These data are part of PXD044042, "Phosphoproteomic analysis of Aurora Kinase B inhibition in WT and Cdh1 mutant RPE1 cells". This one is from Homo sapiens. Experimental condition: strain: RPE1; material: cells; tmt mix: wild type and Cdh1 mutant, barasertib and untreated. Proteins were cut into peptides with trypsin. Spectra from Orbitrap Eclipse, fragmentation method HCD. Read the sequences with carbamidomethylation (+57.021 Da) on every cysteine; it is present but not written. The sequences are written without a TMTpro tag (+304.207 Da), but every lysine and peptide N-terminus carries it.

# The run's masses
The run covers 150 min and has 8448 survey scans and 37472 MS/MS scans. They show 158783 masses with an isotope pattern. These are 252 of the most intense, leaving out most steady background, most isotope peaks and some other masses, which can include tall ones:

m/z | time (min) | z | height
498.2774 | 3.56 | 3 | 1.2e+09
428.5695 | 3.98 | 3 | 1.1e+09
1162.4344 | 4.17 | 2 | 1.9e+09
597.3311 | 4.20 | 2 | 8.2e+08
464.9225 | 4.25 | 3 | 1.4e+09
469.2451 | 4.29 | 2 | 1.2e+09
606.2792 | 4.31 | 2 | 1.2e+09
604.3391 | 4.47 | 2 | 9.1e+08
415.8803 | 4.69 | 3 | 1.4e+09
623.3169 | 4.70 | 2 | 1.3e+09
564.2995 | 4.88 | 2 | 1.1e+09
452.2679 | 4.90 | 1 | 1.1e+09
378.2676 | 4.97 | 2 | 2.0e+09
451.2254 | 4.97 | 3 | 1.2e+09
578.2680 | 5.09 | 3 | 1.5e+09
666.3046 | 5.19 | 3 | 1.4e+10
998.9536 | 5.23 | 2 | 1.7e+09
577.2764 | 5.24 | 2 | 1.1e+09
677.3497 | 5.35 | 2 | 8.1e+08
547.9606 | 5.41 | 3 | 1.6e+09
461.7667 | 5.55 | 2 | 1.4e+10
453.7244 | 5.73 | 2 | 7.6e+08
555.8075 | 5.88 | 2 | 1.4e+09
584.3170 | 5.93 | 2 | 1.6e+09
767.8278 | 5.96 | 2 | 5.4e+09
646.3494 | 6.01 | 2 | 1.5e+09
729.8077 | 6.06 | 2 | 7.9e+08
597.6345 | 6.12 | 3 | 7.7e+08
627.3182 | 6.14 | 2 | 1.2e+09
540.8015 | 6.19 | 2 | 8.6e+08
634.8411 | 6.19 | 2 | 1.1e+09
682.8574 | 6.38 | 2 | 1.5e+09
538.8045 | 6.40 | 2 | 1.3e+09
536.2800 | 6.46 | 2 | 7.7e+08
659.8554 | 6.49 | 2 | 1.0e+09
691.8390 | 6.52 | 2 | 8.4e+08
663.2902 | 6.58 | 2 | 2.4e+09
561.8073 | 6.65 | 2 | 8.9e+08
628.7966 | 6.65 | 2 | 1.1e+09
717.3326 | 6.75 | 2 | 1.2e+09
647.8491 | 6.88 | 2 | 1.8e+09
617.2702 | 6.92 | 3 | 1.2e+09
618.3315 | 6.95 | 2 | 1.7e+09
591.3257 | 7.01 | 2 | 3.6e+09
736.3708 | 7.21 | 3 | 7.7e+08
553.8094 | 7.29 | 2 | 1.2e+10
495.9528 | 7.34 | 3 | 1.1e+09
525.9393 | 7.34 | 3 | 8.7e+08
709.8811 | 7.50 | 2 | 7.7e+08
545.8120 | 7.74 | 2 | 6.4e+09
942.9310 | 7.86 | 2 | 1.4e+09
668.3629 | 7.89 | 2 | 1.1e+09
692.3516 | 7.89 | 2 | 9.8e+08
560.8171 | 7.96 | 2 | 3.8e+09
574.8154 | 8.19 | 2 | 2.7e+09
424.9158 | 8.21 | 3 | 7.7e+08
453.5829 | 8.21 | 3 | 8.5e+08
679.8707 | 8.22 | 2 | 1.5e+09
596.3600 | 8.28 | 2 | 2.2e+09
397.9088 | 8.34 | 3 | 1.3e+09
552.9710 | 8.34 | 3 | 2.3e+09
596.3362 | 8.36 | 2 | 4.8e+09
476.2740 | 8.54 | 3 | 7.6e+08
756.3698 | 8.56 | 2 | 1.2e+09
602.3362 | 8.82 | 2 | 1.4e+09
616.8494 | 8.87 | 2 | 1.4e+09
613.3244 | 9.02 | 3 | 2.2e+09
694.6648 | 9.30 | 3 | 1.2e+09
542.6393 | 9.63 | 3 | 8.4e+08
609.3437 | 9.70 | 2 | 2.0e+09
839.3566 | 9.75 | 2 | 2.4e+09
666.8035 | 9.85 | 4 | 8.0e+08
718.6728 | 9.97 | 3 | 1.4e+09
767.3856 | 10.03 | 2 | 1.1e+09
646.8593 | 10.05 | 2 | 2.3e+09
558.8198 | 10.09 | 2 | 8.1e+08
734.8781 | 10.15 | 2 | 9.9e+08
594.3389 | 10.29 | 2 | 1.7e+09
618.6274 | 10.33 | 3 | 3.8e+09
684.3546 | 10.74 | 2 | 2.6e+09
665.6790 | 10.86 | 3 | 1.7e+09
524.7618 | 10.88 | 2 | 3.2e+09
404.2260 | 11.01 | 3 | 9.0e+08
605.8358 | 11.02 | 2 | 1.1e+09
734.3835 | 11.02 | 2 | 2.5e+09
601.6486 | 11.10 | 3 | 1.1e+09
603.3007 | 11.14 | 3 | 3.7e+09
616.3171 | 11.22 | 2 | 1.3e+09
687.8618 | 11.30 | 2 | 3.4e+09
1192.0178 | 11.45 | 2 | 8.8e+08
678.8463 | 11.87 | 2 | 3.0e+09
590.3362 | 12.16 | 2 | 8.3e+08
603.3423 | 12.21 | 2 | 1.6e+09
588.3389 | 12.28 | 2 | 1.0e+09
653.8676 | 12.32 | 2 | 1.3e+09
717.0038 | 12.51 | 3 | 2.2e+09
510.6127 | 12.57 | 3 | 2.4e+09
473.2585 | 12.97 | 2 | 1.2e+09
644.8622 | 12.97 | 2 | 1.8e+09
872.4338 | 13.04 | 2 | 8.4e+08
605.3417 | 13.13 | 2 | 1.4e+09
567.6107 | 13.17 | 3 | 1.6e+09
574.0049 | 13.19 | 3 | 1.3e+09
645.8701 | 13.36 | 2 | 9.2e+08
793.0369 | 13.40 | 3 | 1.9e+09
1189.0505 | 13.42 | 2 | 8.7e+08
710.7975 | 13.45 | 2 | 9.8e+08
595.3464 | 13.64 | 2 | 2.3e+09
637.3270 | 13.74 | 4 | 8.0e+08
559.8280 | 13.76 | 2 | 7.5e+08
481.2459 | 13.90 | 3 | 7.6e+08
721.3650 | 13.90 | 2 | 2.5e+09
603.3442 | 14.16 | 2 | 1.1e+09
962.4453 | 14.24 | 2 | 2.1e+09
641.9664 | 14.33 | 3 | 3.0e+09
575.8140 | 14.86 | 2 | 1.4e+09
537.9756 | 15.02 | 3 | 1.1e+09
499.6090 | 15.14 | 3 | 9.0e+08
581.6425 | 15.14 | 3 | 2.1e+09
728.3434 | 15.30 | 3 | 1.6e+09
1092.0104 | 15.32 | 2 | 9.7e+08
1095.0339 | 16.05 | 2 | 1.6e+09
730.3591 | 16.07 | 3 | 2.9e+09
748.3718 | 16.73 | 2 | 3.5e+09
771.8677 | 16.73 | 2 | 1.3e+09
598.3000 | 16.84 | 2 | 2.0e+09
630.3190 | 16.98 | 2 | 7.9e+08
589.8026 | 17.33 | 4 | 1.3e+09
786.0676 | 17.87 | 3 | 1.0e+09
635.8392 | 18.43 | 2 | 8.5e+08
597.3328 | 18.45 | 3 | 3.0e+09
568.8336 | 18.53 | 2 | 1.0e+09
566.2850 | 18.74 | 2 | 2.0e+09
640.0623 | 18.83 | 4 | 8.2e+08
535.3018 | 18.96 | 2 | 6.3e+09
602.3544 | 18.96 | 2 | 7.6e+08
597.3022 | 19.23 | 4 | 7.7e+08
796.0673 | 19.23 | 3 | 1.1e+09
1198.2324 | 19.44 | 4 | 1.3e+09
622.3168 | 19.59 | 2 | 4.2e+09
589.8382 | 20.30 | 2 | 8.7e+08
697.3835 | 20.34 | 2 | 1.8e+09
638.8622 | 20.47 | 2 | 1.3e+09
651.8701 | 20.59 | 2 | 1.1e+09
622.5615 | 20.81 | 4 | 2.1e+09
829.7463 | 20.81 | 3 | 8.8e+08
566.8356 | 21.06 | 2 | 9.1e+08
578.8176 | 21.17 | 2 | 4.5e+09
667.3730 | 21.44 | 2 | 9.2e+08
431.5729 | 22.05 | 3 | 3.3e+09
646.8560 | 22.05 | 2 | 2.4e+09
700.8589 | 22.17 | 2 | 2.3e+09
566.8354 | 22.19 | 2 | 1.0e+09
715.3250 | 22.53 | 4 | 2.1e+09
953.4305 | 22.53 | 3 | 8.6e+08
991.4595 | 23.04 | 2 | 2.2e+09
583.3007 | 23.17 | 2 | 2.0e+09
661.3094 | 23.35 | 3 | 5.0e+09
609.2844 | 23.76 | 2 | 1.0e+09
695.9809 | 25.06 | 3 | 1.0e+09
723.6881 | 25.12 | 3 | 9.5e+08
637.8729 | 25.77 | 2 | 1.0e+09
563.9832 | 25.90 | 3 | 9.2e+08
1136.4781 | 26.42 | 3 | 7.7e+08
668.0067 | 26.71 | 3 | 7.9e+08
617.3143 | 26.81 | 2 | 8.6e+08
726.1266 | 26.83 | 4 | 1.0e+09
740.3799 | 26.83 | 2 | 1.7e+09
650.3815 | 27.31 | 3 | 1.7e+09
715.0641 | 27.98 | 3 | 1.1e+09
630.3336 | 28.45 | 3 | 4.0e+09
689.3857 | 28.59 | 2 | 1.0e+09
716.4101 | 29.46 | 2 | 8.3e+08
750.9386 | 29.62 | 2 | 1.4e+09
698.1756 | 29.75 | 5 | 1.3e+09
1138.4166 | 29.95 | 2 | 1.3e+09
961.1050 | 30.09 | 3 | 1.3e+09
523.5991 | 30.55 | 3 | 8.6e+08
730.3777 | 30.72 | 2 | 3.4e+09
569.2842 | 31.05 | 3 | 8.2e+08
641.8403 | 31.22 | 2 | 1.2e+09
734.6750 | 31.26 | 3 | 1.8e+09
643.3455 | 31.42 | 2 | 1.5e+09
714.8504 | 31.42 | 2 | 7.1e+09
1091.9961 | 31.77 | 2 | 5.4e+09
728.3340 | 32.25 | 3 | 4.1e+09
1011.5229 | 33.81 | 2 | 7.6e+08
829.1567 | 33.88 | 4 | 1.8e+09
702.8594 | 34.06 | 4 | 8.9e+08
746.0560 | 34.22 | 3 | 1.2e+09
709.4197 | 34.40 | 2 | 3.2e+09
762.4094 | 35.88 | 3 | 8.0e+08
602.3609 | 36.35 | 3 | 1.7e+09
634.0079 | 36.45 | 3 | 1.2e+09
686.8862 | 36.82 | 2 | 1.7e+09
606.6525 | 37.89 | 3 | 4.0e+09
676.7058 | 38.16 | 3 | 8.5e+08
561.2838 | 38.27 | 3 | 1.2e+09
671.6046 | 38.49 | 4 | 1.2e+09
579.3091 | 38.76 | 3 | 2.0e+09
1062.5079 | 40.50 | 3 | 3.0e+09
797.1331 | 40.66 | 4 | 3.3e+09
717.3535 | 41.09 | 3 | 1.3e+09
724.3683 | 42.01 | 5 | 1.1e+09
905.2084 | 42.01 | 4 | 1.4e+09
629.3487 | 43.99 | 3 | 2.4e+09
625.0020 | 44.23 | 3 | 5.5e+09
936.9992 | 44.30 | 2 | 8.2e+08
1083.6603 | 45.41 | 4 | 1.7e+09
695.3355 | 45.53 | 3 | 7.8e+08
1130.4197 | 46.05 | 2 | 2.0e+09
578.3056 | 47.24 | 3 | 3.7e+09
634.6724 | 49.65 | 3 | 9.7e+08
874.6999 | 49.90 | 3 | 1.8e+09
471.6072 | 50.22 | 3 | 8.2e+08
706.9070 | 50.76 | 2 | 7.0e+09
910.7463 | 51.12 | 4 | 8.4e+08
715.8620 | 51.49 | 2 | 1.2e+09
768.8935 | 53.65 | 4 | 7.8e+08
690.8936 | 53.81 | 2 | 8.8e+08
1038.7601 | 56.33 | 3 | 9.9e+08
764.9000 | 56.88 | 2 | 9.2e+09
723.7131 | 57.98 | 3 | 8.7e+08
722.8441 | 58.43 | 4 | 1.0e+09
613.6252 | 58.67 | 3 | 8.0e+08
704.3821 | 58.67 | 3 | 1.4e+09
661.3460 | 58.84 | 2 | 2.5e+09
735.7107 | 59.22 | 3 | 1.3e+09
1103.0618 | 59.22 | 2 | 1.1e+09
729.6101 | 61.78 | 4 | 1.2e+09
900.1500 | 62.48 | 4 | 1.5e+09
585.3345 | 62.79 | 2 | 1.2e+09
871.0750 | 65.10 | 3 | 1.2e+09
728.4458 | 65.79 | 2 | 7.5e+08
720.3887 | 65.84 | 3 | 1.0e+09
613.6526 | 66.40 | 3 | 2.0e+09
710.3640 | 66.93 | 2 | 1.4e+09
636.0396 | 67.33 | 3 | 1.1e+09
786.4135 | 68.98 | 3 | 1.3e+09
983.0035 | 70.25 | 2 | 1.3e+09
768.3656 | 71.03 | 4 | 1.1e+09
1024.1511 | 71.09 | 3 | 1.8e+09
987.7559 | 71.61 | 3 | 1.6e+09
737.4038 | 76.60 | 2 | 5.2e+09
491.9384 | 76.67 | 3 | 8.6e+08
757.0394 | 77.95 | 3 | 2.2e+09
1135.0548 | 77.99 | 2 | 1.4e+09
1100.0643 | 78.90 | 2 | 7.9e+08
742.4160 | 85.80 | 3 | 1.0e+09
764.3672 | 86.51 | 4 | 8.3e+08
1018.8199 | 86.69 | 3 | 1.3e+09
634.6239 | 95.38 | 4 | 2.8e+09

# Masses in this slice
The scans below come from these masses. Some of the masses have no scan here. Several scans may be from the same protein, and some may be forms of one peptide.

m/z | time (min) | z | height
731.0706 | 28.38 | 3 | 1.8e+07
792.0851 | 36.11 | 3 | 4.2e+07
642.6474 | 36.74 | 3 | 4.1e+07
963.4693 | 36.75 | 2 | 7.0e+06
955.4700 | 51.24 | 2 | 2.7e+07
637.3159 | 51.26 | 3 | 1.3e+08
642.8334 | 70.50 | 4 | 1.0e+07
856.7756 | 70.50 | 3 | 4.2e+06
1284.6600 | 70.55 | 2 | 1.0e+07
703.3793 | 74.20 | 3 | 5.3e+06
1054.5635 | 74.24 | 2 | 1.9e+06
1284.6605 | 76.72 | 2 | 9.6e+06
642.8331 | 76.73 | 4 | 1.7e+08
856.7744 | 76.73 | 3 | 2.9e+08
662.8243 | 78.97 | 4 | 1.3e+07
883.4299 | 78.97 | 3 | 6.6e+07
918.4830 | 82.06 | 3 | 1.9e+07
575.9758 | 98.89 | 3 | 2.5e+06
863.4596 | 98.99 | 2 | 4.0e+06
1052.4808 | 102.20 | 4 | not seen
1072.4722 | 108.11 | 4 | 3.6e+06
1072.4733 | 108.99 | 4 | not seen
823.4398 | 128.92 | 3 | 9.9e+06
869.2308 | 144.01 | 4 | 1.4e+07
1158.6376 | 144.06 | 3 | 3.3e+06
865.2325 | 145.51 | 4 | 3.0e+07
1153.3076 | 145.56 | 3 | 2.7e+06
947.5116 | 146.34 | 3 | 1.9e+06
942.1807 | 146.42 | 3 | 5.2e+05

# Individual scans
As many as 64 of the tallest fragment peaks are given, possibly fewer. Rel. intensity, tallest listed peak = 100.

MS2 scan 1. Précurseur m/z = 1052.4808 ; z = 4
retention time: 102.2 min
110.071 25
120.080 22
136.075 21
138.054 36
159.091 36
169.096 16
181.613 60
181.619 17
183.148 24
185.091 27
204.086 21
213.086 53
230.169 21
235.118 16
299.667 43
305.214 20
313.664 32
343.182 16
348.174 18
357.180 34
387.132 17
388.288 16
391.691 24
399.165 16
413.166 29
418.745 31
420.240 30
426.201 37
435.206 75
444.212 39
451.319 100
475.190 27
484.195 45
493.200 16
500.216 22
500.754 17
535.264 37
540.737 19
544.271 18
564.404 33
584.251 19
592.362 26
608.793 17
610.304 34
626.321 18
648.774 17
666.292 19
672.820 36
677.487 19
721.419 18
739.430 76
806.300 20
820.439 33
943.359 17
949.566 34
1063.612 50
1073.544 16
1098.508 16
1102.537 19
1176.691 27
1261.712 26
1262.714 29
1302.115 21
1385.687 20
Shortlist:
1. DS(+79.97)HSSSLSEQYPDWPAEDMFDHPTPCELIK [likely]
2. DSHS(+79.97)SSLSEQYPDWPAEDMFDHPTPCELIK [long shot]
These differ only in where the modification sits.
Explained peaks (first sequence): 110.071 = H immonium; 120.080 = F immonium; 136.075 = Y immonium; 159.091 = W immonium; 305.214 = whole tag; 313.664 = b3-H3PO4^2; 357.180 = b4-H3PO4^2; 387.132 = internal PCE; 399.165 = internal PDW; 413.166 = internal PAED; 420.240 = b1; 444.212 = b6-H3PO4^2; 451.319 = y1; 484.195 = b6-H2O^2; 493.200 = b6^2; 500.216 = internal PCEL; 500.754 = b7-H3PO4^2; 540.737 = b7-H2O^2; 544.271 = b8-H3PO4^2; 564.404 = y2; 584.251 = b8-H2O^2; 608.793 = b9-H3PO4^2; 626.321 = b3-H3PO4; 648.774 = b9-H2O^2; 672.820 = b10-H3PO4^2; 677.487 = y3; 1063.612 = y6; 1102.537 = y16^2; 1261.712 = y8; 1262.714 = y8+i

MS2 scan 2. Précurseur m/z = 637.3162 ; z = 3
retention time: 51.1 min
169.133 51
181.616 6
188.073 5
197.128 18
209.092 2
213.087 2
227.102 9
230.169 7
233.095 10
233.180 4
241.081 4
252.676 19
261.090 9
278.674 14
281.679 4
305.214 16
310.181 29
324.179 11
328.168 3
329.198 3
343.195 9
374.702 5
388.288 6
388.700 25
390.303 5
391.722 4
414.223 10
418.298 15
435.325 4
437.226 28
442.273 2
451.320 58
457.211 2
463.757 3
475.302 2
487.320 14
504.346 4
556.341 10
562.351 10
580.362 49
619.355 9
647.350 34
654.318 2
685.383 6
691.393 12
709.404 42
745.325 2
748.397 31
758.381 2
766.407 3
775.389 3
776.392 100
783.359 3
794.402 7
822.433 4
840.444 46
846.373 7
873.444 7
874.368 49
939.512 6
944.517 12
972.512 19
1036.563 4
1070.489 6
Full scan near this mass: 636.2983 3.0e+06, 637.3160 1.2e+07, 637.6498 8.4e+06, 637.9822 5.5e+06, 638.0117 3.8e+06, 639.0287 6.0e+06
Shortlist:
1. LS(+79.97)CEPVMEEK [near certain]
Explained peaks: 169.133 = internal PV-CO; 197.128 = internal PV; 209.092 = internal EP-H2O; 227.102 = internal EP; 233.095 = internal ME-CO; 261.090 = internal ME; 281.679 = y2-H2O^2; 305.214 = whole tag; 328.168 = internal PVM; 390.303 = a1; 418.298 = b1; 451.320 = y1; 457.211 = internal EPVM; 487.320 = b2-H3PO4; 562.351 = y2-H2O; 580.362 = y2; 647.350 = b3-H3PO4; 654.318 = y8-H2O^2; 691.393 = y3-H2O; 709.404 = y3; 745.325 = b3; 776.392 = b4-H3PO4; 822.433 = y4-H2O; 840.444 = y4; 846.373 = a4; 873.444 = b5-H3PO4; 874.368 = b4; 939.512 = y5; 972.512 = b6-H3PO4; 1036.563 = y6; 1070.489 = b6

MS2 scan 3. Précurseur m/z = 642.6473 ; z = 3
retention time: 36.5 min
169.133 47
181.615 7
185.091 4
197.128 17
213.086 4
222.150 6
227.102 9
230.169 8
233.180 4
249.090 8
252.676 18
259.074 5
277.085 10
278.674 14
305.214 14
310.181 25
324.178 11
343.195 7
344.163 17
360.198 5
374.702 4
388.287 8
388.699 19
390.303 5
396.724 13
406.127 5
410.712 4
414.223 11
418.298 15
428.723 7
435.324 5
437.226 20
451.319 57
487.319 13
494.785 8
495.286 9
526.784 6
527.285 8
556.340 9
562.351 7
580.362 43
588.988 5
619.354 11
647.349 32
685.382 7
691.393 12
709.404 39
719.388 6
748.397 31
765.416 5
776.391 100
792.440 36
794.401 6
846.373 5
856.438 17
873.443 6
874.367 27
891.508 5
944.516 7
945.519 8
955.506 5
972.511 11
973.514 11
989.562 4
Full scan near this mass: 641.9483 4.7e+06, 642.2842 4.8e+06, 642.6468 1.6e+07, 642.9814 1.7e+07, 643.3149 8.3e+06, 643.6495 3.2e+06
Relative to scan 2, this peptide measures about 15.99 Da heavier. The peaks in common include that scan's b1, b4, y1, y2 and y3. Shifted by that mass: scan 2's y4 to 856.438, y5 to 955.506.
Shortlist:
1. LS(+79.97)CEPVM(+15.99)EEK [near certain]
Explained peaks: 169.133 = internal PV-CO; 197.128 = internal PV; 227.102 = internal EP; 249.090 = internal M(+15.99)E-CO; 259.074 = internal M(+15.99)E-H2O; 277.085 = internal M(+15.99)E; 305.214 = whole tag; 344.163 = internal PVM(+15.99); 390.303 = a1; 396.724 = y4-CH4SO^2; 406.127 = internal M(+15.99)EE; 418.298 = b1; 428.723 = y4^2; 451.319 = y1; 487.319 = b2-H3PO4; 494.785 = y6-CH4SO^2; 495.286 = y6-CH4SO^2+i; 526.784 = y6^2; 562.351 = y2-H2O; 580.362 = y2; 647.349 = b3-H3PO4; 691.393 = y3-H2O; 709.404 = y3; 776.391 = b4-H3PO4; 792.440 = y4-CH4SO; 846.373 = a4; 856.438 = y4; 873.443 = b5-H3PO4; 874.367 = b4; 891.508 = y5-CH4SO; 955.506 = y5; 972.511 = b6-H3PO4; 973.514 = b6-H3PO4+i

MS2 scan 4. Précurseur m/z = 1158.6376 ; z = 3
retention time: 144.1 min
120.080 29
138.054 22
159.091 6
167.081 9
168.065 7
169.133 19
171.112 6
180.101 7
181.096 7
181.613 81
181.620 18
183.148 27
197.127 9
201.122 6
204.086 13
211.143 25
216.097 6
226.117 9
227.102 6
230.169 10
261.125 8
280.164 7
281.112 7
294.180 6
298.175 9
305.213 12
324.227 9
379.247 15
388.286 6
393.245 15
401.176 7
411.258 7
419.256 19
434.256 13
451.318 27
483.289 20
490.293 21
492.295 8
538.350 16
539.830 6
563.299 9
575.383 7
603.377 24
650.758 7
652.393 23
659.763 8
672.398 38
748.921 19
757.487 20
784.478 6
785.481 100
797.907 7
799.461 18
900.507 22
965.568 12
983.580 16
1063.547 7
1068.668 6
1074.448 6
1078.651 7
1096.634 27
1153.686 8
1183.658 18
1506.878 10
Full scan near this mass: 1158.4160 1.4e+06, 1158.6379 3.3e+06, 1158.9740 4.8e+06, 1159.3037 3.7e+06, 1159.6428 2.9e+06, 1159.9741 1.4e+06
Shortlist:
1. NAIS(+79.97)LPTIGGSQALM(+15.99)LPLLSPVTFNSK [near certain]
Explained peaks: 120.080 = F immonium; 169.133 = internal PV-CO; 171.112 = internal IG; 183.148 = internal LP-CO; 197.127 = internal PV; 201.122 = internal LS; 211.143 = internal LP; 216.097 = internal SQ; 261.125 = internal LM(+15.99); 280.164 = internal LSP-H2O; 298.175 = internal LSP; 305.213 = whole tag; 324.227 = internal LPL; 411.258 = internal PLLS; 419.256 = b1; 451.318 = y1; 490.293 = b2; 538.350 = y2; 575.383 = a3; 603.377 = b3; 652.393 = y3; 672.398 = b4-H3PO4; 785.481 = b5-H3PO4; 799.461 = y4; 900.507 = y5; 983.580 = b7-H3PO4; 1063.547 = b7-H2O; 1096.634 = y7; 1153.686 = b9-H3PO4; 1183.658 = y8; 1506.878 = y11

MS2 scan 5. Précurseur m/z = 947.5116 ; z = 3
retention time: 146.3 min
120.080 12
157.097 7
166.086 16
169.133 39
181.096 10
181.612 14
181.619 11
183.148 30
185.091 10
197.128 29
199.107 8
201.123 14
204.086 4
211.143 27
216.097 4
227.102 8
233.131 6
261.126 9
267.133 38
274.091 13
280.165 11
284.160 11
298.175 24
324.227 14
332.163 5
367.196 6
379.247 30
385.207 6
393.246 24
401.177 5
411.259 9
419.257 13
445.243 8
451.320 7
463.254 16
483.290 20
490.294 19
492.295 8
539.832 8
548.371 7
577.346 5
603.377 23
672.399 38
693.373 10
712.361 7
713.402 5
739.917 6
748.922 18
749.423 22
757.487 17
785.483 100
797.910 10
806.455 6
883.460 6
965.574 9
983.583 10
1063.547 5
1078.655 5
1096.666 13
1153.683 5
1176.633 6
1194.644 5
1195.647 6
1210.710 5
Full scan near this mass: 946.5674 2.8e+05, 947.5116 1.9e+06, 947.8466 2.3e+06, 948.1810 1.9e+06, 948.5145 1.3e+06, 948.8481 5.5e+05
Relative to scan 4, the neutral mass is about 633.38 Da lighter. Shared peaks include that scan's b1, b2 and b3. Moved by the same mass: scan 4's y4 to 166.086 (y1 here), y5 to 267.133 (y2 here), y7 to 463.254 (y4 here).
Shortlist:
1. NAIS(+79.97)LPTIGGSQALM(+15.99)LPLLSPVTF [near certain]
Explained peaks: 120.080 = F immonium; 166.086 = y1; 267.133 = y2; 280.165 = internal LSP-H2O; 284.160 = internal SPV; 298.175 = internal LSP; 324.227 = internal LPL; 332.163 = internal ALM(+15.99); 385.207 = internal SPVT; 411.259 = internal PLLS; 419.257 = b1; 445.243 = y4-H2O; 463.254 = y4; 490.294 = b2; 603.377 = b3; 672.399 = b4-H3PO4; 785.483 = b5-H3PO4; 883.460 = b5; 983.583 = b7-H3PO4; 1063.547 = b7-H2O; 1096.666 = b8-H3PO4; 1153.683 = b9-H3PO4; 1176.633 = b8-H2O; 1194.644 = b8; 1195.647 = b8+i; 1210.710 = b10-H3PO4

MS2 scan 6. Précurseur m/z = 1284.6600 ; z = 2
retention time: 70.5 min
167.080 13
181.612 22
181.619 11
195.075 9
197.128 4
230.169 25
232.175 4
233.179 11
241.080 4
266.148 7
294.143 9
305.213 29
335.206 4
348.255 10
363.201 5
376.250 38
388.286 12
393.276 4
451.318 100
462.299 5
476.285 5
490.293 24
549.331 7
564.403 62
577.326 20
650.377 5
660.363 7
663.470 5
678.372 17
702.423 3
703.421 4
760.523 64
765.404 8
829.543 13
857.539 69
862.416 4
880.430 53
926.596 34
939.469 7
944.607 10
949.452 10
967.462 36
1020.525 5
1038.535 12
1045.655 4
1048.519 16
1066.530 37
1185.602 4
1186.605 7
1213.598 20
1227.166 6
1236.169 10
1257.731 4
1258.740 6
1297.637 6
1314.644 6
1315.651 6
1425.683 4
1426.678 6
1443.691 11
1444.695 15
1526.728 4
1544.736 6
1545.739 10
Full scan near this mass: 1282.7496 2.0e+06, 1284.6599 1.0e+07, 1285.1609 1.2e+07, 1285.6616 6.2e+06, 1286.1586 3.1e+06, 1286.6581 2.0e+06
Shortlist:
1. ANSTSDSVFTETPS(+79.97)PVLK [very likely]
Explained peaks: 197.128 = internal PV; 305.213 = whole tag; 348.255 = a1; 376.250 = b1; 451.318 = y1; 462.299 = a2; 490.293 = b2; 549.331 = a3; 564.403 = y2; 577.326 = b3; 650.377 = a4; 660.363 = b4-H2O; 663.470 = y3; 678.372 = b4; 760.523 = y4; 765.404 = b5; 829.543 = y5-H3PO4; 862.416 = b6-H2O; 880.430 = b6; 926.596 = y6-H3PO4; 939.469 = a7; 949.452 = b7-H2O; 967.462 = b7; 1038.535 = a8; 1048.519 = b8-H2O; 1066.530 = b8; 1185.602 = a9; 1213.598 = b9; 1257.731 = y9-H3PO4; 1258.740 = y9-H3PO4+i; 1314.644 = b10; 1315.651 = b10+i; 1425.683 = b11-H2O; 1426.678 = b11-H2O+i; 1443.691 = b11; 1444.695 = b11+i; 1526.728 = b12-H2O; 1544.736 = b12; 1545.739 = b12+i

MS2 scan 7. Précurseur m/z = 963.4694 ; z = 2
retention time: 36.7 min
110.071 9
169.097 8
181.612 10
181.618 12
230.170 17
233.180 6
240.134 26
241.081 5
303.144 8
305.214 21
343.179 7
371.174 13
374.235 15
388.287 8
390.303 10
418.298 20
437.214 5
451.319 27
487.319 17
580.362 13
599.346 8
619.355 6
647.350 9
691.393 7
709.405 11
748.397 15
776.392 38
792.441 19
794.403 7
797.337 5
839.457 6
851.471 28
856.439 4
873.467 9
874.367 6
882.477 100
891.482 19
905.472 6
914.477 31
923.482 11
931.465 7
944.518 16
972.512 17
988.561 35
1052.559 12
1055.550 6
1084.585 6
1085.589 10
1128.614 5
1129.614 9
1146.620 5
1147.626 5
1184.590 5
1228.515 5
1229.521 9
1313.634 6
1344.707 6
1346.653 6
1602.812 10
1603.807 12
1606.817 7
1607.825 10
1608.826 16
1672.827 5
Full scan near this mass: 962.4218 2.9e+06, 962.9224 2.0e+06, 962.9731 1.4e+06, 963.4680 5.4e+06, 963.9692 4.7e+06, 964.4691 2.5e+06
Same neutral mass as scan 3, in a different charge state and at about the same time. Shared peaks include scan 3's b1, b4, y1, y2, y3 and y4.
Shortlist:
1. LS(+79.97)CEPVM(+15.99)EEK [near certain]
Explained peaks: 305.214 = whole tag; 390.303 = a1; 418.298 = b1; 451.319 = y1; 487.319 = b2-H3PO4; 580.362 = y2; 647.350 = b3-H3PO4; 691.393 = y3-H2O; 709.405 = y3; 776.392 = b4-H3PO4; 792.441 = y4-CH4SO; 856.439 = y4; 874.367 = b4; 914.477 = prec-H3PO4^2; 931.465 = prec-CH4SO^2; 972.512 = b6-H3PO4; 988.561 = y6-CH4SO; 1052.559 = y6

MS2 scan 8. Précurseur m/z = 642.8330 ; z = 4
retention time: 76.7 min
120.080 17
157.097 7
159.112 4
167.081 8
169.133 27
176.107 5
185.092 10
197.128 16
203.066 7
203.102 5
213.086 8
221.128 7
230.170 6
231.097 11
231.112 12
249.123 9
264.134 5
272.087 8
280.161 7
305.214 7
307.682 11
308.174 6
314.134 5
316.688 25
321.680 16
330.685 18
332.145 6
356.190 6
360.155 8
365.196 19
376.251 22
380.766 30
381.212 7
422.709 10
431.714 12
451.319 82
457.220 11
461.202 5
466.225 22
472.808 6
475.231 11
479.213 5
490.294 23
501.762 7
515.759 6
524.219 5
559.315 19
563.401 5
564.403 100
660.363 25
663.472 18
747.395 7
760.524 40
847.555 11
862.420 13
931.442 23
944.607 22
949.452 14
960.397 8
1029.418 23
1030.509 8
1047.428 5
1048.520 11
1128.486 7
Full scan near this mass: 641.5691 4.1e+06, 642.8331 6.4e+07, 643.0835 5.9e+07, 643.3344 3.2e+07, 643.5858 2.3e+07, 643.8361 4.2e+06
The same neutral mass as scan 6, at another charge, but 6 min later. A modification may sit on another residue here, which would move the fragments between the two sites. Shared peaks include that scan's b1, b2, y1, y2, y3 and y4.
Shortlist:
1. ANS(+79.97)TSDSVFTETPSPVLK [very likely]
Explained peaks: 120.080 = F immonium; 157.097 = internal PS-CO; 167.081 = internal PS-H2O; 169.133 = internal PV-CO; 185.092 = internal PS; 197.128 = internal PV; 203.066 = internal SD; 203.102 = internal TE-CO; 213.086 = internal TE-H2O; 221.128 = internal FT-CO; 231.097 = internal TE; 231.112 = internal FT-H2O; 249.123 = internal FT; 305.214 = whole tag; 314.134 = internal TET-H2O; 332.145 = internal TET; 376.251 = b1; 380.766 = y4^2; 381.212 = internal PSPV; 451.319 = y1; 472.808 = y6^2; 479.213 = internal FTET; 490.294 = b2; 559.315 = b3-H3PO4; 564.403 = y2; 660.363 = b4-H3PO4; 663.472 = y3; 747.395 = b5-H3PO4; 760.524 = y4; 847.555 = y5; 862.420 = b6-H3PO4; 944.607 = y6; 949.452 = b7-H3PO4; 960.397 = b6; 1029.418 = b7-H2O; 1047.428 = b7; 1048.520 = b8-H3PO4; 1128.486 = b8-H2O

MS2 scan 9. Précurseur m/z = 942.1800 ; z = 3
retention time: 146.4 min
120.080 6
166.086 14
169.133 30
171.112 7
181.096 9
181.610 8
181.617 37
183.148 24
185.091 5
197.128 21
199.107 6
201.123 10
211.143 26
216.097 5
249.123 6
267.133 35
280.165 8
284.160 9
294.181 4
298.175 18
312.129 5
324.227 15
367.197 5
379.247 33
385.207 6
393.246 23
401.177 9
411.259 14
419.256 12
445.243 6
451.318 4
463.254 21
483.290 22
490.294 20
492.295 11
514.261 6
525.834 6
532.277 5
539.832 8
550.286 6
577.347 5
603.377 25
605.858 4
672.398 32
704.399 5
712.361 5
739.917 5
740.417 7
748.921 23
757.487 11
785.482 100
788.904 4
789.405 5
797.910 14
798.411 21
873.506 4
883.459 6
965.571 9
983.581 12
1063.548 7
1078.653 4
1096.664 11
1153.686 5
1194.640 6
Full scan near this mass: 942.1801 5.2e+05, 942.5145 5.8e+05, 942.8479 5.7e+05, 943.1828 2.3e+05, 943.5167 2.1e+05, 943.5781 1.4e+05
Compared with scan 5, this peptide measures about 15.99 Da lighter. Recurring here: scan 5's b1, b2, b3, b5, b8, y1, y2 and y4.
Shortlist:
1. NAIS(+79.97)LPTIGGSQALMLPLLSPVTF [near certain]
Explained peaks: 120.080 = F immonium; 166.086 = y1; 249.123 = y2-H2O; 267.133 = y2; 280.165 = internal LSP-H2O; 284.160 = internal SPV; 298.175 = internal LSP; 324.227 = internal LPL; 385.207 = internal SPVT; 411.259 = internal PLLS; 419.256 = b1; 445.243 = y4-H2O; 463.254 = y4; 490.294 = b2; 532.277 = y5-H2O; 550.286 = y5; 603.377 = b3; 672.398 = b4-H3PO4; 785.482 = b5-H3PO4; 873.506 = y8; 883.459 = b5; 983.581 = b7-H3PO4; 1063.548 = b7-H2O; 1096.664 = b8-H3PO4; 1153.686 = b9-H3PO4; 1194.640 = b8

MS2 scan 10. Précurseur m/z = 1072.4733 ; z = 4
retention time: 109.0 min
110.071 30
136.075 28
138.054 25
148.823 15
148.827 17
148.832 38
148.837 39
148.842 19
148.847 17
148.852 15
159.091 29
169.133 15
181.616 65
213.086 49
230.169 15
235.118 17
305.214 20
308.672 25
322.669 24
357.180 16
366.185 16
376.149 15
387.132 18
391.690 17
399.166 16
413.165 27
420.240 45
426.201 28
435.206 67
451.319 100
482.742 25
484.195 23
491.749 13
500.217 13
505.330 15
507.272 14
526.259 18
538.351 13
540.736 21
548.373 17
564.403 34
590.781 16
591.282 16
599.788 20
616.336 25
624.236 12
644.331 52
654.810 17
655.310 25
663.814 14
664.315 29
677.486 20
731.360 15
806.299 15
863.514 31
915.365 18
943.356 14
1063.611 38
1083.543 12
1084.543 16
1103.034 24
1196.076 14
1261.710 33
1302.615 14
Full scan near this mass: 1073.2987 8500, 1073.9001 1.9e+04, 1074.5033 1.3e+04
Shortlist:
1. DSHSS(+79.97)S(+79.97)LSEQYPDWPAEDMFDHPTPCELIK [likely]
Explained peaks: 110.071 = H immonium; 136.075 = Y immonium; 159.091 = W immonium; 305.214 = whole tag; 322.669 = b3^2; 357.180 = b4-H2O^2; 366.185 = b4^2; 376.149 = internal YPD; 387.132 = internal PCE; 399.166 = internal PDW; 413.165 = internal PAED; 420.240 = b1; 451.319 = y1; 484.195 = b6-H3PO4^2; 500.217 = internal PCEL; 507.272 = b2; 540.736 = b7-H3PO4^2; 564.403 = y2; 616.336 = a3; 624.236 = b8-H2O^2; 644.331 = b3; 677.486 = y3; 731.360 = b4; 1063.611 = y6; 1261.710 = y8

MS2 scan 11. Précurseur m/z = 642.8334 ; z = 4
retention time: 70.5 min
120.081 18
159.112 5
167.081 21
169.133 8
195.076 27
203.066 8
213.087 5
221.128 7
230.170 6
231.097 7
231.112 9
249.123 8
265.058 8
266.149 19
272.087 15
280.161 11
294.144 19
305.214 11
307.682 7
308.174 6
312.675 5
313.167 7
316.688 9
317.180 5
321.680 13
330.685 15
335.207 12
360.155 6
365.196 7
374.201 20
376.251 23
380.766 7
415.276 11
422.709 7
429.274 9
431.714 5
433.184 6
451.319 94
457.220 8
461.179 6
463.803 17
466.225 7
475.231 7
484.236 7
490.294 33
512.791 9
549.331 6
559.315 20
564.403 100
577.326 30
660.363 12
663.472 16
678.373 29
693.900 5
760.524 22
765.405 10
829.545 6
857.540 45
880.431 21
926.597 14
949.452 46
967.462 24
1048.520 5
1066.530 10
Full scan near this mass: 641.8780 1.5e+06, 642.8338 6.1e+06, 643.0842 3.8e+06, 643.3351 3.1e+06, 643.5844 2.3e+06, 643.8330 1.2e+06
The same neutral mass as scan 6, at another charge and at about the same time. Shared peaks include that scan's b5, b6, b7, b8, y1, y2, y3 and y4.
Shortlist:
1. ANSTSDSVFTETPS(+79.97)PVLK [near certain]
Explained peaks: 120.081 = F immonium; 203.066 = internal SD; 213.087 = internal TE-H2O; 221.128 = internal FT-CO; 231.097 = internal TE; 231.112 = internal FT-H2O; 249.123 = internal FT; 265.058 = internal PS(+79.97); 305.214 = whole tag; 376.251 = b1; 380.766 = y4^2; 415.276 = y5-H3PO4^2; 451.319 = y1; 461.179 = internal PS(+79.97)PV; 463.803 = y6-H3PO4^2; 490.294 = b2; 512.791 = y6^2; 549.331 = a3; 559.315 = b3-H2O; 564.403 = y2; 577.326 = b3; 660.363 = b4-H2O; 663.472 = y3; 678.373 = b4; 760.524 = y4; 765.405 = b5; 829.545 = y5-H3PO4; 880.431 = b6; 926.597 = y6-H3PO4; 949.452 = b7-H2O; 967.462 = b7; 1048.520 = b8-H2O; 1066.530 = b8

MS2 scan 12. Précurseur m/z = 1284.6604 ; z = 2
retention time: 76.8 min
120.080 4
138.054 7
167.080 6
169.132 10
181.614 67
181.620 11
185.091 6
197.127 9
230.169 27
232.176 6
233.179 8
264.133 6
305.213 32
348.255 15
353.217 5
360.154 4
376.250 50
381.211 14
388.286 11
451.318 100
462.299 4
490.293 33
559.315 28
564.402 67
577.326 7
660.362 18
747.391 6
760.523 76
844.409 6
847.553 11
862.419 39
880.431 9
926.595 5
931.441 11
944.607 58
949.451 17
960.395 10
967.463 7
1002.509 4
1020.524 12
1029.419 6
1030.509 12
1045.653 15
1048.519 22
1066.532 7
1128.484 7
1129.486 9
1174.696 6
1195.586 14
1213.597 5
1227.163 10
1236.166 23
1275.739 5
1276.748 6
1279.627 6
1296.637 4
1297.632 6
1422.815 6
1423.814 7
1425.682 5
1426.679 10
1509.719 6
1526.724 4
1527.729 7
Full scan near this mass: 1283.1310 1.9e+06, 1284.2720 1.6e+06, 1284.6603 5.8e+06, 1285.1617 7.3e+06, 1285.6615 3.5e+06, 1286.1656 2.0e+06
Shortlist:
1. ANST(+79.97)SDSVFTETPSPVLK [toss-up]
2. ANSTS(+79.97)DSVFTETPSPVLK [long shot]
3. ANS(+79.97)TSDSVFTETPSPVLK [long shot]
These differ only in where the modification sits.
Explained peaks (first sequence): 120.080 = F immonium; 167.080 = internal PS-H2O; 169.132 = internal PV-CO; 185.091 = internal PS; 197.127 = internal PV; 305.213 = whole tag; 348.255 = a1; 376.250 = b1; 381.211 = internal PSPV; 451.318 = y1; 462.299 = a2; 490.293 = b2; 559.315 = b3-H2O; 564.402 = y2; 577.326 = b3; 660.362 = b4-H3PO4; 747.391 = b5-H3PO4; 760.523 = y4; 847.553 = y5; 862.419 = b6-H3PO4; 926.595 = y6-H2O; 944.607 = y6; 949.451 = b7-H3PO4; 960.395 = b6; 1029.419 = b7-H2O; 1045.653 = y7; 1048.519 = b8-H3PO4; 1128.484 = b8-H2O; 1129.486 = b8-H2O+i; 1174.696 = y8; 1195.586 = b9-H3PO4; 1275.739 = y9; 1276.748 = y9+i; 1296.637 = b10-H3PO4; 1297.632 = b10-H3PO4+i; 1422.815 = y10; 1423.814 = y10+i; 1425.682 = b11-H3PO4; 1526.724 = b12-H3PO4; 1527.729 = b12-H3PO4+i

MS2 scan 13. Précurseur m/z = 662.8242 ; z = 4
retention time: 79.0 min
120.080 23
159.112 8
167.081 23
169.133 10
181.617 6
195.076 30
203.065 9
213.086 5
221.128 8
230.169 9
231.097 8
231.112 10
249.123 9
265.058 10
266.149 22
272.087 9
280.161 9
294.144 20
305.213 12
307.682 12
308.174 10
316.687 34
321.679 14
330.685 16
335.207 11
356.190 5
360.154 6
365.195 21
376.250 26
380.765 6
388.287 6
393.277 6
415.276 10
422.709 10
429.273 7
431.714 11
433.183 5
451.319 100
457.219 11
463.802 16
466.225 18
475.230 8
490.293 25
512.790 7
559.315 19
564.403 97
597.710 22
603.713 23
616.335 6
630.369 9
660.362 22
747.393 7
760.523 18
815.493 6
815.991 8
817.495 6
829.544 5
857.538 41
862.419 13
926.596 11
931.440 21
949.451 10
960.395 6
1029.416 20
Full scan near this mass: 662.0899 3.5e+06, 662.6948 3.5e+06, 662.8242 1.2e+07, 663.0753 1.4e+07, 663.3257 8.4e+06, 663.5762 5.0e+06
Relative to scan 6, the neutral mass is about 79.96 Da heavier. Recurring here: that scan's b1, b2, y1, y2 and y4. Shifted by that mass: that scan's b6 to 960.395.
Shortlist:
1. ANS(+79.97)TSDSVFTETPS(+79.97)PVLK [very likely]
Explained peaks: 120.080 = F immonium; 203.065 = internal SD; 213.086 = internal TE-H2O; 221.128 = internal FT-CO; 231.097 = internal TE; 231.112 = internal FT-H2O; 249.123 = internal FT; 265.058 = internal PS(+79.97); 305.213 = whole tag; 376.250 = b1; 380.765 = y4^2; 415.276 = y5-H3PO4^2; 451.319 = y1; 463.802 = y6-H3PO4^2; 490.293 = b2; 512.790 = y6^2; 559.315 = b3-H3PO4; 564.403 = y2; 660.362 = b4-H3PO4; 747.393 = b5-H3PO4; 760.523 = y4; 829.544 = y5-H3PO4; 862.419 = b6-H3PO4; 926.596 = y6-H3PO4; 949.451 = b7-H3PO4; 960.395 = b6; 1029.416 = b7-H2O

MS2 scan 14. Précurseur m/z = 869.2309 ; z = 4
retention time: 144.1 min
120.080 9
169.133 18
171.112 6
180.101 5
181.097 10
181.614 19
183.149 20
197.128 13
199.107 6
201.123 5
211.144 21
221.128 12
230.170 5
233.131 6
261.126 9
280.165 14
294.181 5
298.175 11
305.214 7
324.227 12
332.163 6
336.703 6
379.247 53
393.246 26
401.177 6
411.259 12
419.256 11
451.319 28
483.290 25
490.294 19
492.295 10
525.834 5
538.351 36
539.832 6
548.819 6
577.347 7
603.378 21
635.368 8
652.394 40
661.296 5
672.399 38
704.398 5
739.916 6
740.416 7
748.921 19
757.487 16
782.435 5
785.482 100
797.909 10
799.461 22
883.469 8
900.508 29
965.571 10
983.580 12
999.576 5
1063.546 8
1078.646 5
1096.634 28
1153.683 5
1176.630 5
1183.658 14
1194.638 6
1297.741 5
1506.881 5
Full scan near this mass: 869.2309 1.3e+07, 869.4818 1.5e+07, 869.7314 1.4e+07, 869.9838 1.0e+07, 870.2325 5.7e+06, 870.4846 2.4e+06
Same neutral mass as scan 4, at another charge and at about the same time. Recurring here: that scan's y1, y2, y3, y4, y5, y7, y8 and y11.
Shortlist:
1. NAIS(+79.97)LPTIGGSQALM(+15.99)LPLLSPVTFNSK [near certain]
Explained peaks: 120.080 = F immonium; 169.133 = internal PV-CO; 171.112 = internal IG; 181.097 = internal PT-H2O; 183.149 = internal LP-CO; 197.128 = internal PV; 199.107 = internal PT; 201.123 = internal LS; 211.144 = internal LP; 233.131 = internal LM(+15.99)-CO; 261.126 = internal LM(+15.99); 280.165 = internal LSP-H2O; 298.175 = internal LSP; 305.214 = whole tag; 324.227 = internal LPL; 332.163 = internal ALM(+15.99); 411.259 = internal PLLS; 419.256 = b1; 451.319 = y1; 490.294 = b2; 538.351 = y2; 548.819 = y7^2; 603.378 = b3; 635.368 = y3-NH3; 652.394 = y3; 672.399 = b4-H3PO4; 782.435 = y4-NH3; 785.482 = b5-H3PO4; 799.461 = y4; 900.508 = y5; 983.580 = b7-H3PO4; 999.576 = y6; 1063.546 = b7-H2O; 1096.634 = y7; 1153.683 = b9-H3PO4; 1176.630 = b8-H2O; 1183.658 = y8; 1194.638 = b8; 1297.741 = b11-H3PO4; 1506.881 = y11

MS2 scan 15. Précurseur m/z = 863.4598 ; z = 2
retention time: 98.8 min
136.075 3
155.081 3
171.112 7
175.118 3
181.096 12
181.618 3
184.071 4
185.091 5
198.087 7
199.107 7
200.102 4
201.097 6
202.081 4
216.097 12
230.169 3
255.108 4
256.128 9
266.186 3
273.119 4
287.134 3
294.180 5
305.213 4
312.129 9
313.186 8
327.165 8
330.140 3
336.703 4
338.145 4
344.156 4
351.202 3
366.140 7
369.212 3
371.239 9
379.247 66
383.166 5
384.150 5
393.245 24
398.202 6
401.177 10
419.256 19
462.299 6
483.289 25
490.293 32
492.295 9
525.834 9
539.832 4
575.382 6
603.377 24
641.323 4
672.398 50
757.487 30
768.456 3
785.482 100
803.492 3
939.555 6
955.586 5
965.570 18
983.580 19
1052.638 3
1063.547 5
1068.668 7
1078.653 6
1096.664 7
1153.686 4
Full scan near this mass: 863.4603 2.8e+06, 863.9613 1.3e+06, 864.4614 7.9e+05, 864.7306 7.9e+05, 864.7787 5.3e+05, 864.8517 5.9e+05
Against scan 9, this peptide measures about 1098.61 Da lighter. The peaks in common include scan 9's b1, b2 and b3.
Shortlist:
1. NAIS(+79.97)LPTIGGSQAL [near certain]
Explained peaks: 184.071 = internal GGS-H2O; 202.081 = internal GGS; 255.108 = internal GSQ-H2O; 273.119 = internal GSQ; 287.134 = internal SQA; 305.213 = whole tag; 313.186 = y3-H2O; 330.140 = internal GGSQ; 344.156 = internal GSQA; 369.212 = internal PTIG; 419.256 = b1; 462.299 = a2; 490.293 = b2; 575.382 = a3; 603.377 = b3; 672.398 = b4-H3PO4; 785.482 = b5-H3PO4; 983.580 = b7-H3PO4; 1063.547 = b7-H2O; 1096.664 = b8-H3PO4; 1153.686 = b9-H3PO4

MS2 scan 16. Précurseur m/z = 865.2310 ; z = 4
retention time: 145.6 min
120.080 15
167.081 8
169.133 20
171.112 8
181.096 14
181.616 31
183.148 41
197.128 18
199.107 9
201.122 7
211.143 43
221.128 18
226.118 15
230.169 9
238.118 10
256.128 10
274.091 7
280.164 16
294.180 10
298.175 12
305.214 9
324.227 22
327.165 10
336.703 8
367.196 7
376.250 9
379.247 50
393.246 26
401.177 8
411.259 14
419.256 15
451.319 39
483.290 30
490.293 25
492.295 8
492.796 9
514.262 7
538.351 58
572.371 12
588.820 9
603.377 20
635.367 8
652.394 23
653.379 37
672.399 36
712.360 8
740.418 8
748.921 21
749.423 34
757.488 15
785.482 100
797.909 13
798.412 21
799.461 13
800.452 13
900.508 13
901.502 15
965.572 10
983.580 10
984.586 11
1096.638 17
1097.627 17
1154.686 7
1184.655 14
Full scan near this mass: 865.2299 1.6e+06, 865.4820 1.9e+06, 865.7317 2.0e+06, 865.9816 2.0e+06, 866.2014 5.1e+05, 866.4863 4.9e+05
Relative to scan 4, this peptide measures about 16.00 Da lighter. Recurring here: scan 4's b2, b3, y1, y2, y3, y4, y5 and y7.
Shortlist:
1. NAIS(+79.97)LPTIGGSQALMLPLLSPVTFNSK [very likely]
Explained peaks: 120.080 = F immonium; 280.164 = internal LSP-H2O; 298.175 = internal LSP; 305.214 = whole tag; 324.227 = internal LPL; 411.259 = internal PLLS; 419.256 = b1; 451.319 = y1; 490.293 = b2; 538.351 = y2; 603.377 = b3; 635.367 = y3-NH3; 652.394 = y3; 672.399 = b4-H3PO4; 785.482 = b5-H3PO4; 799.461 = y4; 900.508 = y5; 983.580 = b7-H3PO4; 984.586 = b7-H3PO4+i; 1096.638 = y7

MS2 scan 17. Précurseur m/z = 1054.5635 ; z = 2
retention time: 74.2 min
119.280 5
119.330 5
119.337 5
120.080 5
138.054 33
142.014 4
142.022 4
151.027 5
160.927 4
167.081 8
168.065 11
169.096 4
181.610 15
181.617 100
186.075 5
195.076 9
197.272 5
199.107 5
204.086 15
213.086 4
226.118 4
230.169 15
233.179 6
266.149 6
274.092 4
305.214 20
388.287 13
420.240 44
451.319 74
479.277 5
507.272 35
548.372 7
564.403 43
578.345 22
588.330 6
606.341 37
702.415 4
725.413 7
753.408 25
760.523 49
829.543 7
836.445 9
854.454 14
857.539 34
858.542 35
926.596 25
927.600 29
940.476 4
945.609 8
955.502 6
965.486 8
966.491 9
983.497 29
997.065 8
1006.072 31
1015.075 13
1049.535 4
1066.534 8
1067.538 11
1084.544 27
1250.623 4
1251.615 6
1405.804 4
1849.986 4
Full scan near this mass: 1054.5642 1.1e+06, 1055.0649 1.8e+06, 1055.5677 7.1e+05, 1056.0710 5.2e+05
Against scan 8, this peptide measures about 460.19 Da lighter. Shared peaks include that scan's y1, y2 and y4.
Shortlist:
1. DSVFTETPS(+79.97)PVLK [near certain]
Explained peaks: 120.080 = F immonium; 199.107 = internal TP; 305.214 = whole tag; 420.240 = b1; 451.319 = y1; 479.277 = a2; 507.272 = b2; 564.403 = y2; 578.345 = a3; 588.330 = b3-H2O; 606.341 = b3; 725.413 = a4; 753.408 = b4; 760.523 = y4; 829.543 = y5-H3PO4; 836.445 = b5-H2O; 854.454 = b5; 926.596 = y6-H3PO4; 927.600 = y6-H3PO4+i; 955.502 = a6; 965.486 = b6-H2O; 966.491 = b6-H2O+i; 983.497 = b6; 1066.534 = b7-H2O; 1084.544 = b7; 1250.623 = b9-H3PO4

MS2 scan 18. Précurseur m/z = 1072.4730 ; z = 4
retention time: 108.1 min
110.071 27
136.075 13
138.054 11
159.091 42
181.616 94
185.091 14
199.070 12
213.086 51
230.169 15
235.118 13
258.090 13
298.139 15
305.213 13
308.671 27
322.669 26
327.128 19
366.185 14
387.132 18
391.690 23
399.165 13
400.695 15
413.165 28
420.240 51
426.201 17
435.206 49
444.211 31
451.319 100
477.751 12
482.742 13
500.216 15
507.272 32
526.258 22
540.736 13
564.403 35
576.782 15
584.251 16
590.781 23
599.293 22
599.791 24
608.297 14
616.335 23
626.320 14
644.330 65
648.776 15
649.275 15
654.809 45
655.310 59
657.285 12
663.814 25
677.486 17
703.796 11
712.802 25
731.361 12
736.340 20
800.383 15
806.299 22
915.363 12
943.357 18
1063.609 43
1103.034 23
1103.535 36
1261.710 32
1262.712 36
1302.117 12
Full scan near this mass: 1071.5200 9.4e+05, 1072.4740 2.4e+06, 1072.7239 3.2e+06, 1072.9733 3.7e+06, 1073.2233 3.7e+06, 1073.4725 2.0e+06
Shortlist:
1. DSHSS(+79.97)S(+79.97)LSEQYPDWPAEDMFDHPTPCELIK [toss-up]
2. DSHSS(+79.97)SLS(+79.97)EQYPDWPAEDMFDHPTPCELIK [long shot]
3. DSHSSS(+79.97)LS(+79.97)EQYPDWPAEDMFDHPTPCELIK [long shot]
These differ only in where the modification sits.
Explained peaks (first sequence): 110.071 = H immonium; 136.075 = Y immonium; 159.091 = W immonium; 298.139 = internal PAE; 305.213 = whole tag; 322.669 = b3^2; 366.185 = b4^2; 387.132 = internal PCE; 399.165 = internal PDW; 400.695 = b5-H3PO4^2; 413.165 = internal PAED; 420.240 = b1; 451.319 = y1; 500.216 = internal PCEL; 507.272 = b2; 540.736 = b7-H3PO4^2; 564.403 = y2; 584.251 = b8-H3PO4^2; 616.335 = a3; 626.320 = b3-H2O; 644.330 = b3; 648.776 = b9-H3PO4^2; 649.275 = b9-H3PO4^2+i; 677.486 = y3; 712.802 = b10-H3PO4^2; 731.361 = b4; 800.383 = b5-H3PO4; 1063.609 = y6; 1261.710 = y8; 1262.712 = y8+i

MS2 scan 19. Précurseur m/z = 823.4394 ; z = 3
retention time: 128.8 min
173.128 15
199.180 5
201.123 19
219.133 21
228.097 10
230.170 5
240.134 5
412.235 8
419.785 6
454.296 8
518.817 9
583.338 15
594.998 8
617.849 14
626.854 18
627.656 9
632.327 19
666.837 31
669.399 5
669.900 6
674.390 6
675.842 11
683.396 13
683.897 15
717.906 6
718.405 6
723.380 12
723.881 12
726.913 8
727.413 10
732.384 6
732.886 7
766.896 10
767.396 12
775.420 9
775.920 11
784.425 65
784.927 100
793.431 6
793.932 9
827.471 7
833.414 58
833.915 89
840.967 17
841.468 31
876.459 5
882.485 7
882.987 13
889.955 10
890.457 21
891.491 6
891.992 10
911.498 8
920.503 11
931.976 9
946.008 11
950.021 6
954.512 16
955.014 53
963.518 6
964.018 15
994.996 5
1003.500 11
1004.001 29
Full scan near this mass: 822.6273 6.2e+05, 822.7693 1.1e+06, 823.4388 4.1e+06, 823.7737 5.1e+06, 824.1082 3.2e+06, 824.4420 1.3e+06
Shortlist:
1. TKS(+79.97)EESLSDLTGSLLSL [very likely]
2. T(+79.97)KSEESLSDLTGSLLSL [long shot]
These differ only in where the modification sits.
Explained peaks (first sequence): 201.123 = y2-H2O; 219.133 = y2; 419.785 = b2^2; 454.296 = b3-H3PO4^2; 518.817 = b4-H3PO4^2; 583.338 = b5-H3PO4^2; 626.854 = b6-H3PO4^2; 632.327 = b5^2; 666.837 = b6-H2O^2; 675.842 = b6^2; 683.396 = b7-H3PO4^2; 683.897 = b7-H3PO4^2+i; 723.380 = b7-H2O^2; 723.881 = b7-H2O^2+i; 726.913 = b8-H3PO4^2; 727.413 = b8-H3PO4^2+i; 732.384 = b7^2; 732.886 = b7^2+i; 766.896 = b8-H2O^2; 767.396 = b8-H2O^2+i; 784.425 = b9-H3PO4^2; 784.927 = b9-H3PO4^2+i; 833.414 = b9^2; 833.915 = b9^2+i; 840.967 = b10-H3PO4^2; 841.468 = b10-H3PO4^2+i; 889.955 = b10^2; 890.457 = b10^2+i; 891.491 = b11-H3PO4^2; 891.992 = b11-H3PO4^2+i; 963.518 = b13-H3PO4^2; 1003.500 = b13-H2O^2; 1004.001 = b13-NH3^2

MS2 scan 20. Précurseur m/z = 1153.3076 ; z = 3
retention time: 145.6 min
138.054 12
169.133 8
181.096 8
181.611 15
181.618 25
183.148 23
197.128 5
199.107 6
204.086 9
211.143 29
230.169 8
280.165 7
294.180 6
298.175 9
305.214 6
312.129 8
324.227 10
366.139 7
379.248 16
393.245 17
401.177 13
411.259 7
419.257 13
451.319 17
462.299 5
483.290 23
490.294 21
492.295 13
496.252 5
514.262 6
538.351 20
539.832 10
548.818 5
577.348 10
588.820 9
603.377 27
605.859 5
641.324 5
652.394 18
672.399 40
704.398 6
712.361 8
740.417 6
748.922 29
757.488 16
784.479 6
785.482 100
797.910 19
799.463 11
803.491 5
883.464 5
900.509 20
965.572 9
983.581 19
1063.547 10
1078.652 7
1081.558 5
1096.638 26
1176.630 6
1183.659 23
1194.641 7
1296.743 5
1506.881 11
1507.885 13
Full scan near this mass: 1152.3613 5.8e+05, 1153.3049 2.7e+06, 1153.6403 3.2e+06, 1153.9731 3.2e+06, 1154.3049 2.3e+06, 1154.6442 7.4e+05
Same neutral mass as scan 16, in a different charge state and at about the same time. Shared peaks include scan 16's b2, b3, y1, y2, y3, y4, y5 and y7.
Shortlist:
1. NAIS(+79.97)LPTIGGSQALMLPLLSPVTFNSK [near certain]
Explained peaks: 169.133 = internal PV-CO; 181.096 = internal PT-H2O; 183.148 = internal LP-CO; 197.128 = internal PV; 199.107 = internal PT; 211.143 = internal LP; 280.165 = internal LSP-H2O; 298.175 = internal LSP; 305.214 = whole tag; 324.227 = internal LPL; 411.259 = internal PLLS; 419.257 = b1; 451.319 = y1; 462.299 = a2; 490.294 = b2; 538.351 = y2; 548.818 = y7^2; 603.377 = b3; 652.394 = y3; 672.399 = b4-H3PO4; 785.482 = b5-H3PO4; 799.463 = y4; 883.464 = b5; 900.509 = y5; 983.581 = b7-H3PO4; 1063.547 = b7-H2O; 1081.558 = b7; 1096.638 = y7; 1176.630 = b8-H2O; 1183.659 = y8; 1194.641 = b8; 1296.743 = y9; 1506.881 = y11; 1507.885 = y11+i

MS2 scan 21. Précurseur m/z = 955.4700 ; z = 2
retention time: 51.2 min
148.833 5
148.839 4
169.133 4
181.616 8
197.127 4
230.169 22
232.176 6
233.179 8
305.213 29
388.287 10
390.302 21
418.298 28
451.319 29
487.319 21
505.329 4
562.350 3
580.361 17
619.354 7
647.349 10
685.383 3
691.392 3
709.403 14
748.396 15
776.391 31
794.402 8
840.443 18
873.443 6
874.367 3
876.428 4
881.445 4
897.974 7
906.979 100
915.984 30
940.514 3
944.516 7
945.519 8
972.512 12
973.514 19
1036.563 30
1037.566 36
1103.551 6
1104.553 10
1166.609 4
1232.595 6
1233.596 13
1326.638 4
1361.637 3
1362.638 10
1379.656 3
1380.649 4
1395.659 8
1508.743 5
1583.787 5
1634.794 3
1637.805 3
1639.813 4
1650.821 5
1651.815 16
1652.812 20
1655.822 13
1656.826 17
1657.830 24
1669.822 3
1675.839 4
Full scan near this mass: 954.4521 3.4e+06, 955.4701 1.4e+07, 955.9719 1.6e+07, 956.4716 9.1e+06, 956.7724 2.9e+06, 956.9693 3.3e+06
Same neutral mass as scan 2, in a different charge state and at about the same time. Shared peaks include that scan's b1, b4, y1, y2, y3, y4 and y6.
Shortlist:
1. LS(+79.97)CEPVMEEK [near certain]
Explained peaks: 305.213 = whole tag; 390.302 = a1; 418.298 = b1; 451.319 = y1; 487.319 = b2-H3PO4; 562.350 = y2-H2O; 580.361 = y2; 647.349 = b3-H3PO4; 691.392 = y3-H2O; 709.403 = y3; 776.391 = b4-H3PO4; 840.443 = y4; 873.443 = b5-H3PO4; 874.367 = b4; 972.512 = b6-H3PO4; 1036.563 = y6; 1037.566 = y6+i; 1103.551 = b7-H3PO4; 1232.595 = b8-H3PO4; 1361.637 = b9-H3PO4

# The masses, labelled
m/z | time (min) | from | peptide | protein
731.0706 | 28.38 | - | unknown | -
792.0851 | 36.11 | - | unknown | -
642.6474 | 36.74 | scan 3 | LS(+79.97)CEPVM(+15.99)EEK | CDC42EP3
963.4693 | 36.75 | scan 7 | LS(+79.97)CEPVM(+15.99)EEK | CDC42EP3
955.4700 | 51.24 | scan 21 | LS(+79.97)CEPVMEEK | CDC42EP3
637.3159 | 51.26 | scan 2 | LS(+79.97)CEPVMEEK | CDC42EP3
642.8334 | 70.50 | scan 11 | ANSTSDSVFTETPS(+79.97)PVLK | CDC42EP3
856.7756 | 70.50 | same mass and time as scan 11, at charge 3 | ANSTSDSVFTETPS(+79.97)PVLK | CDC42EP3
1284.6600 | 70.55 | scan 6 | ANSTSDSVFTETPS(+79.97)PVLK | CDC42EP3
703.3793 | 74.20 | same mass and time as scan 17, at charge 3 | DSVFTETPS(+79.97)PVLK | CDC42EP3
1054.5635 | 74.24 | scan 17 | DSVFTETPS(+79.97)PVLK | CDC42EP3
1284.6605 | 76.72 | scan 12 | ANST(+79.97)SDSVFTETPSPVLK (site uncertain) | CDC42EP3
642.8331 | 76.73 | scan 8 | ANS(+79.97)TSDSVFTETPSPVLK | CDC42EP3
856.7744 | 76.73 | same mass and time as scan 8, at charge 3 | ANS(+79.97)TSDSVFTETPSPVLK | CDC42EP3
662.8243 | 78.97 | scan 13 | ANS(+79.97)TSDSVFTETPS(+79.97)PVLK | CDC42EP3
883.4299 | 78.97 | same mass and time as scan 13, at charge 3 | ANS(+79.97)TSDSVFTETPS(+79.97)PVLK | CDC42EP3
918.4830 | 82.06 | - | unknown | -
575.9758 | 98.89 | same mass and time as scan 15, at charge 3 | NAIS(+79.97)LPTIGGSQAL | CDC42EP3
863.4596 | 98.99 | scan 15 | NAIS(+79.97)LPTIGGSQAL | CDC42EP3
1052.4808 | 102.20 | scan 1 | DS(+79.97)HSSSLSEQYPDWPAEDMFDHPTPCELIK (site uncertain) | CDC42EP3
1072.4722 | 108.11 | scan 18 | DSHSS(+79.97)S(+79.97)LSEQYPDWPAEDMFDHPTPCELIK (site uncertain) | CDC42EP3
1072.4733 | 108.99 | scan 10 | DSHSS(+79.97)S(+79.97)LSEQYPDWPAEDMFDHPTPCELIK (uncertain) | CDC42EP3, if the peptide is right
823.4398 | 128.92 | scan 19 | TKS(+79.97)EESLSDLTGSLLSL (site uncertain) | CDC42EP3
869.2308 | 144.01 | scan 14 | NAIS(+79.97)LPTIGGSQALM(+15.99)LPLLSPVTFNSK | CDC42EP3
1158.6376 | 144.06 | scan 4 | NAIS(+79.97)LPTIGGSQALM(+15.99)LPLLSPVTFNSK | CDC42EP3
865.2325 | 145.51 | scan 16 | NAIS(+79.97)LPTIGGSQALMLPLLSPVTFNSK | CDC42EP3
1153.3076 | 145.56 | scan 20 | NAIS(+79.97)LPTIGGSQALMLPLLSPVTFNSK | CDC42EP3
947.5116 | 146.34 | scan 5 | NAIS(+79.97)LPTIGGSQALM(+15.99)LPLLSPVTF | CDC42EP3
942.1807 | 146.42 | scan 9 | NAIS(+79.97)LPTIGGSQALMLPLLSPVTF | CDC42EP3

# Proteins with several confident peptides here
- Scans 1, 2, 3, 4, 5, 6, 7, 8, 9, 11, 12, 13, 14, 15, 16, 17, 18, 19, 20 and 21: 8 peptides of Cdc42 effector protein 3 (CDC42EP3, Q9UKI2). These scans cover residues 87-131, 143-152, 186-215 and 218-234 of its 254 residues. Scan 10 may belong here too.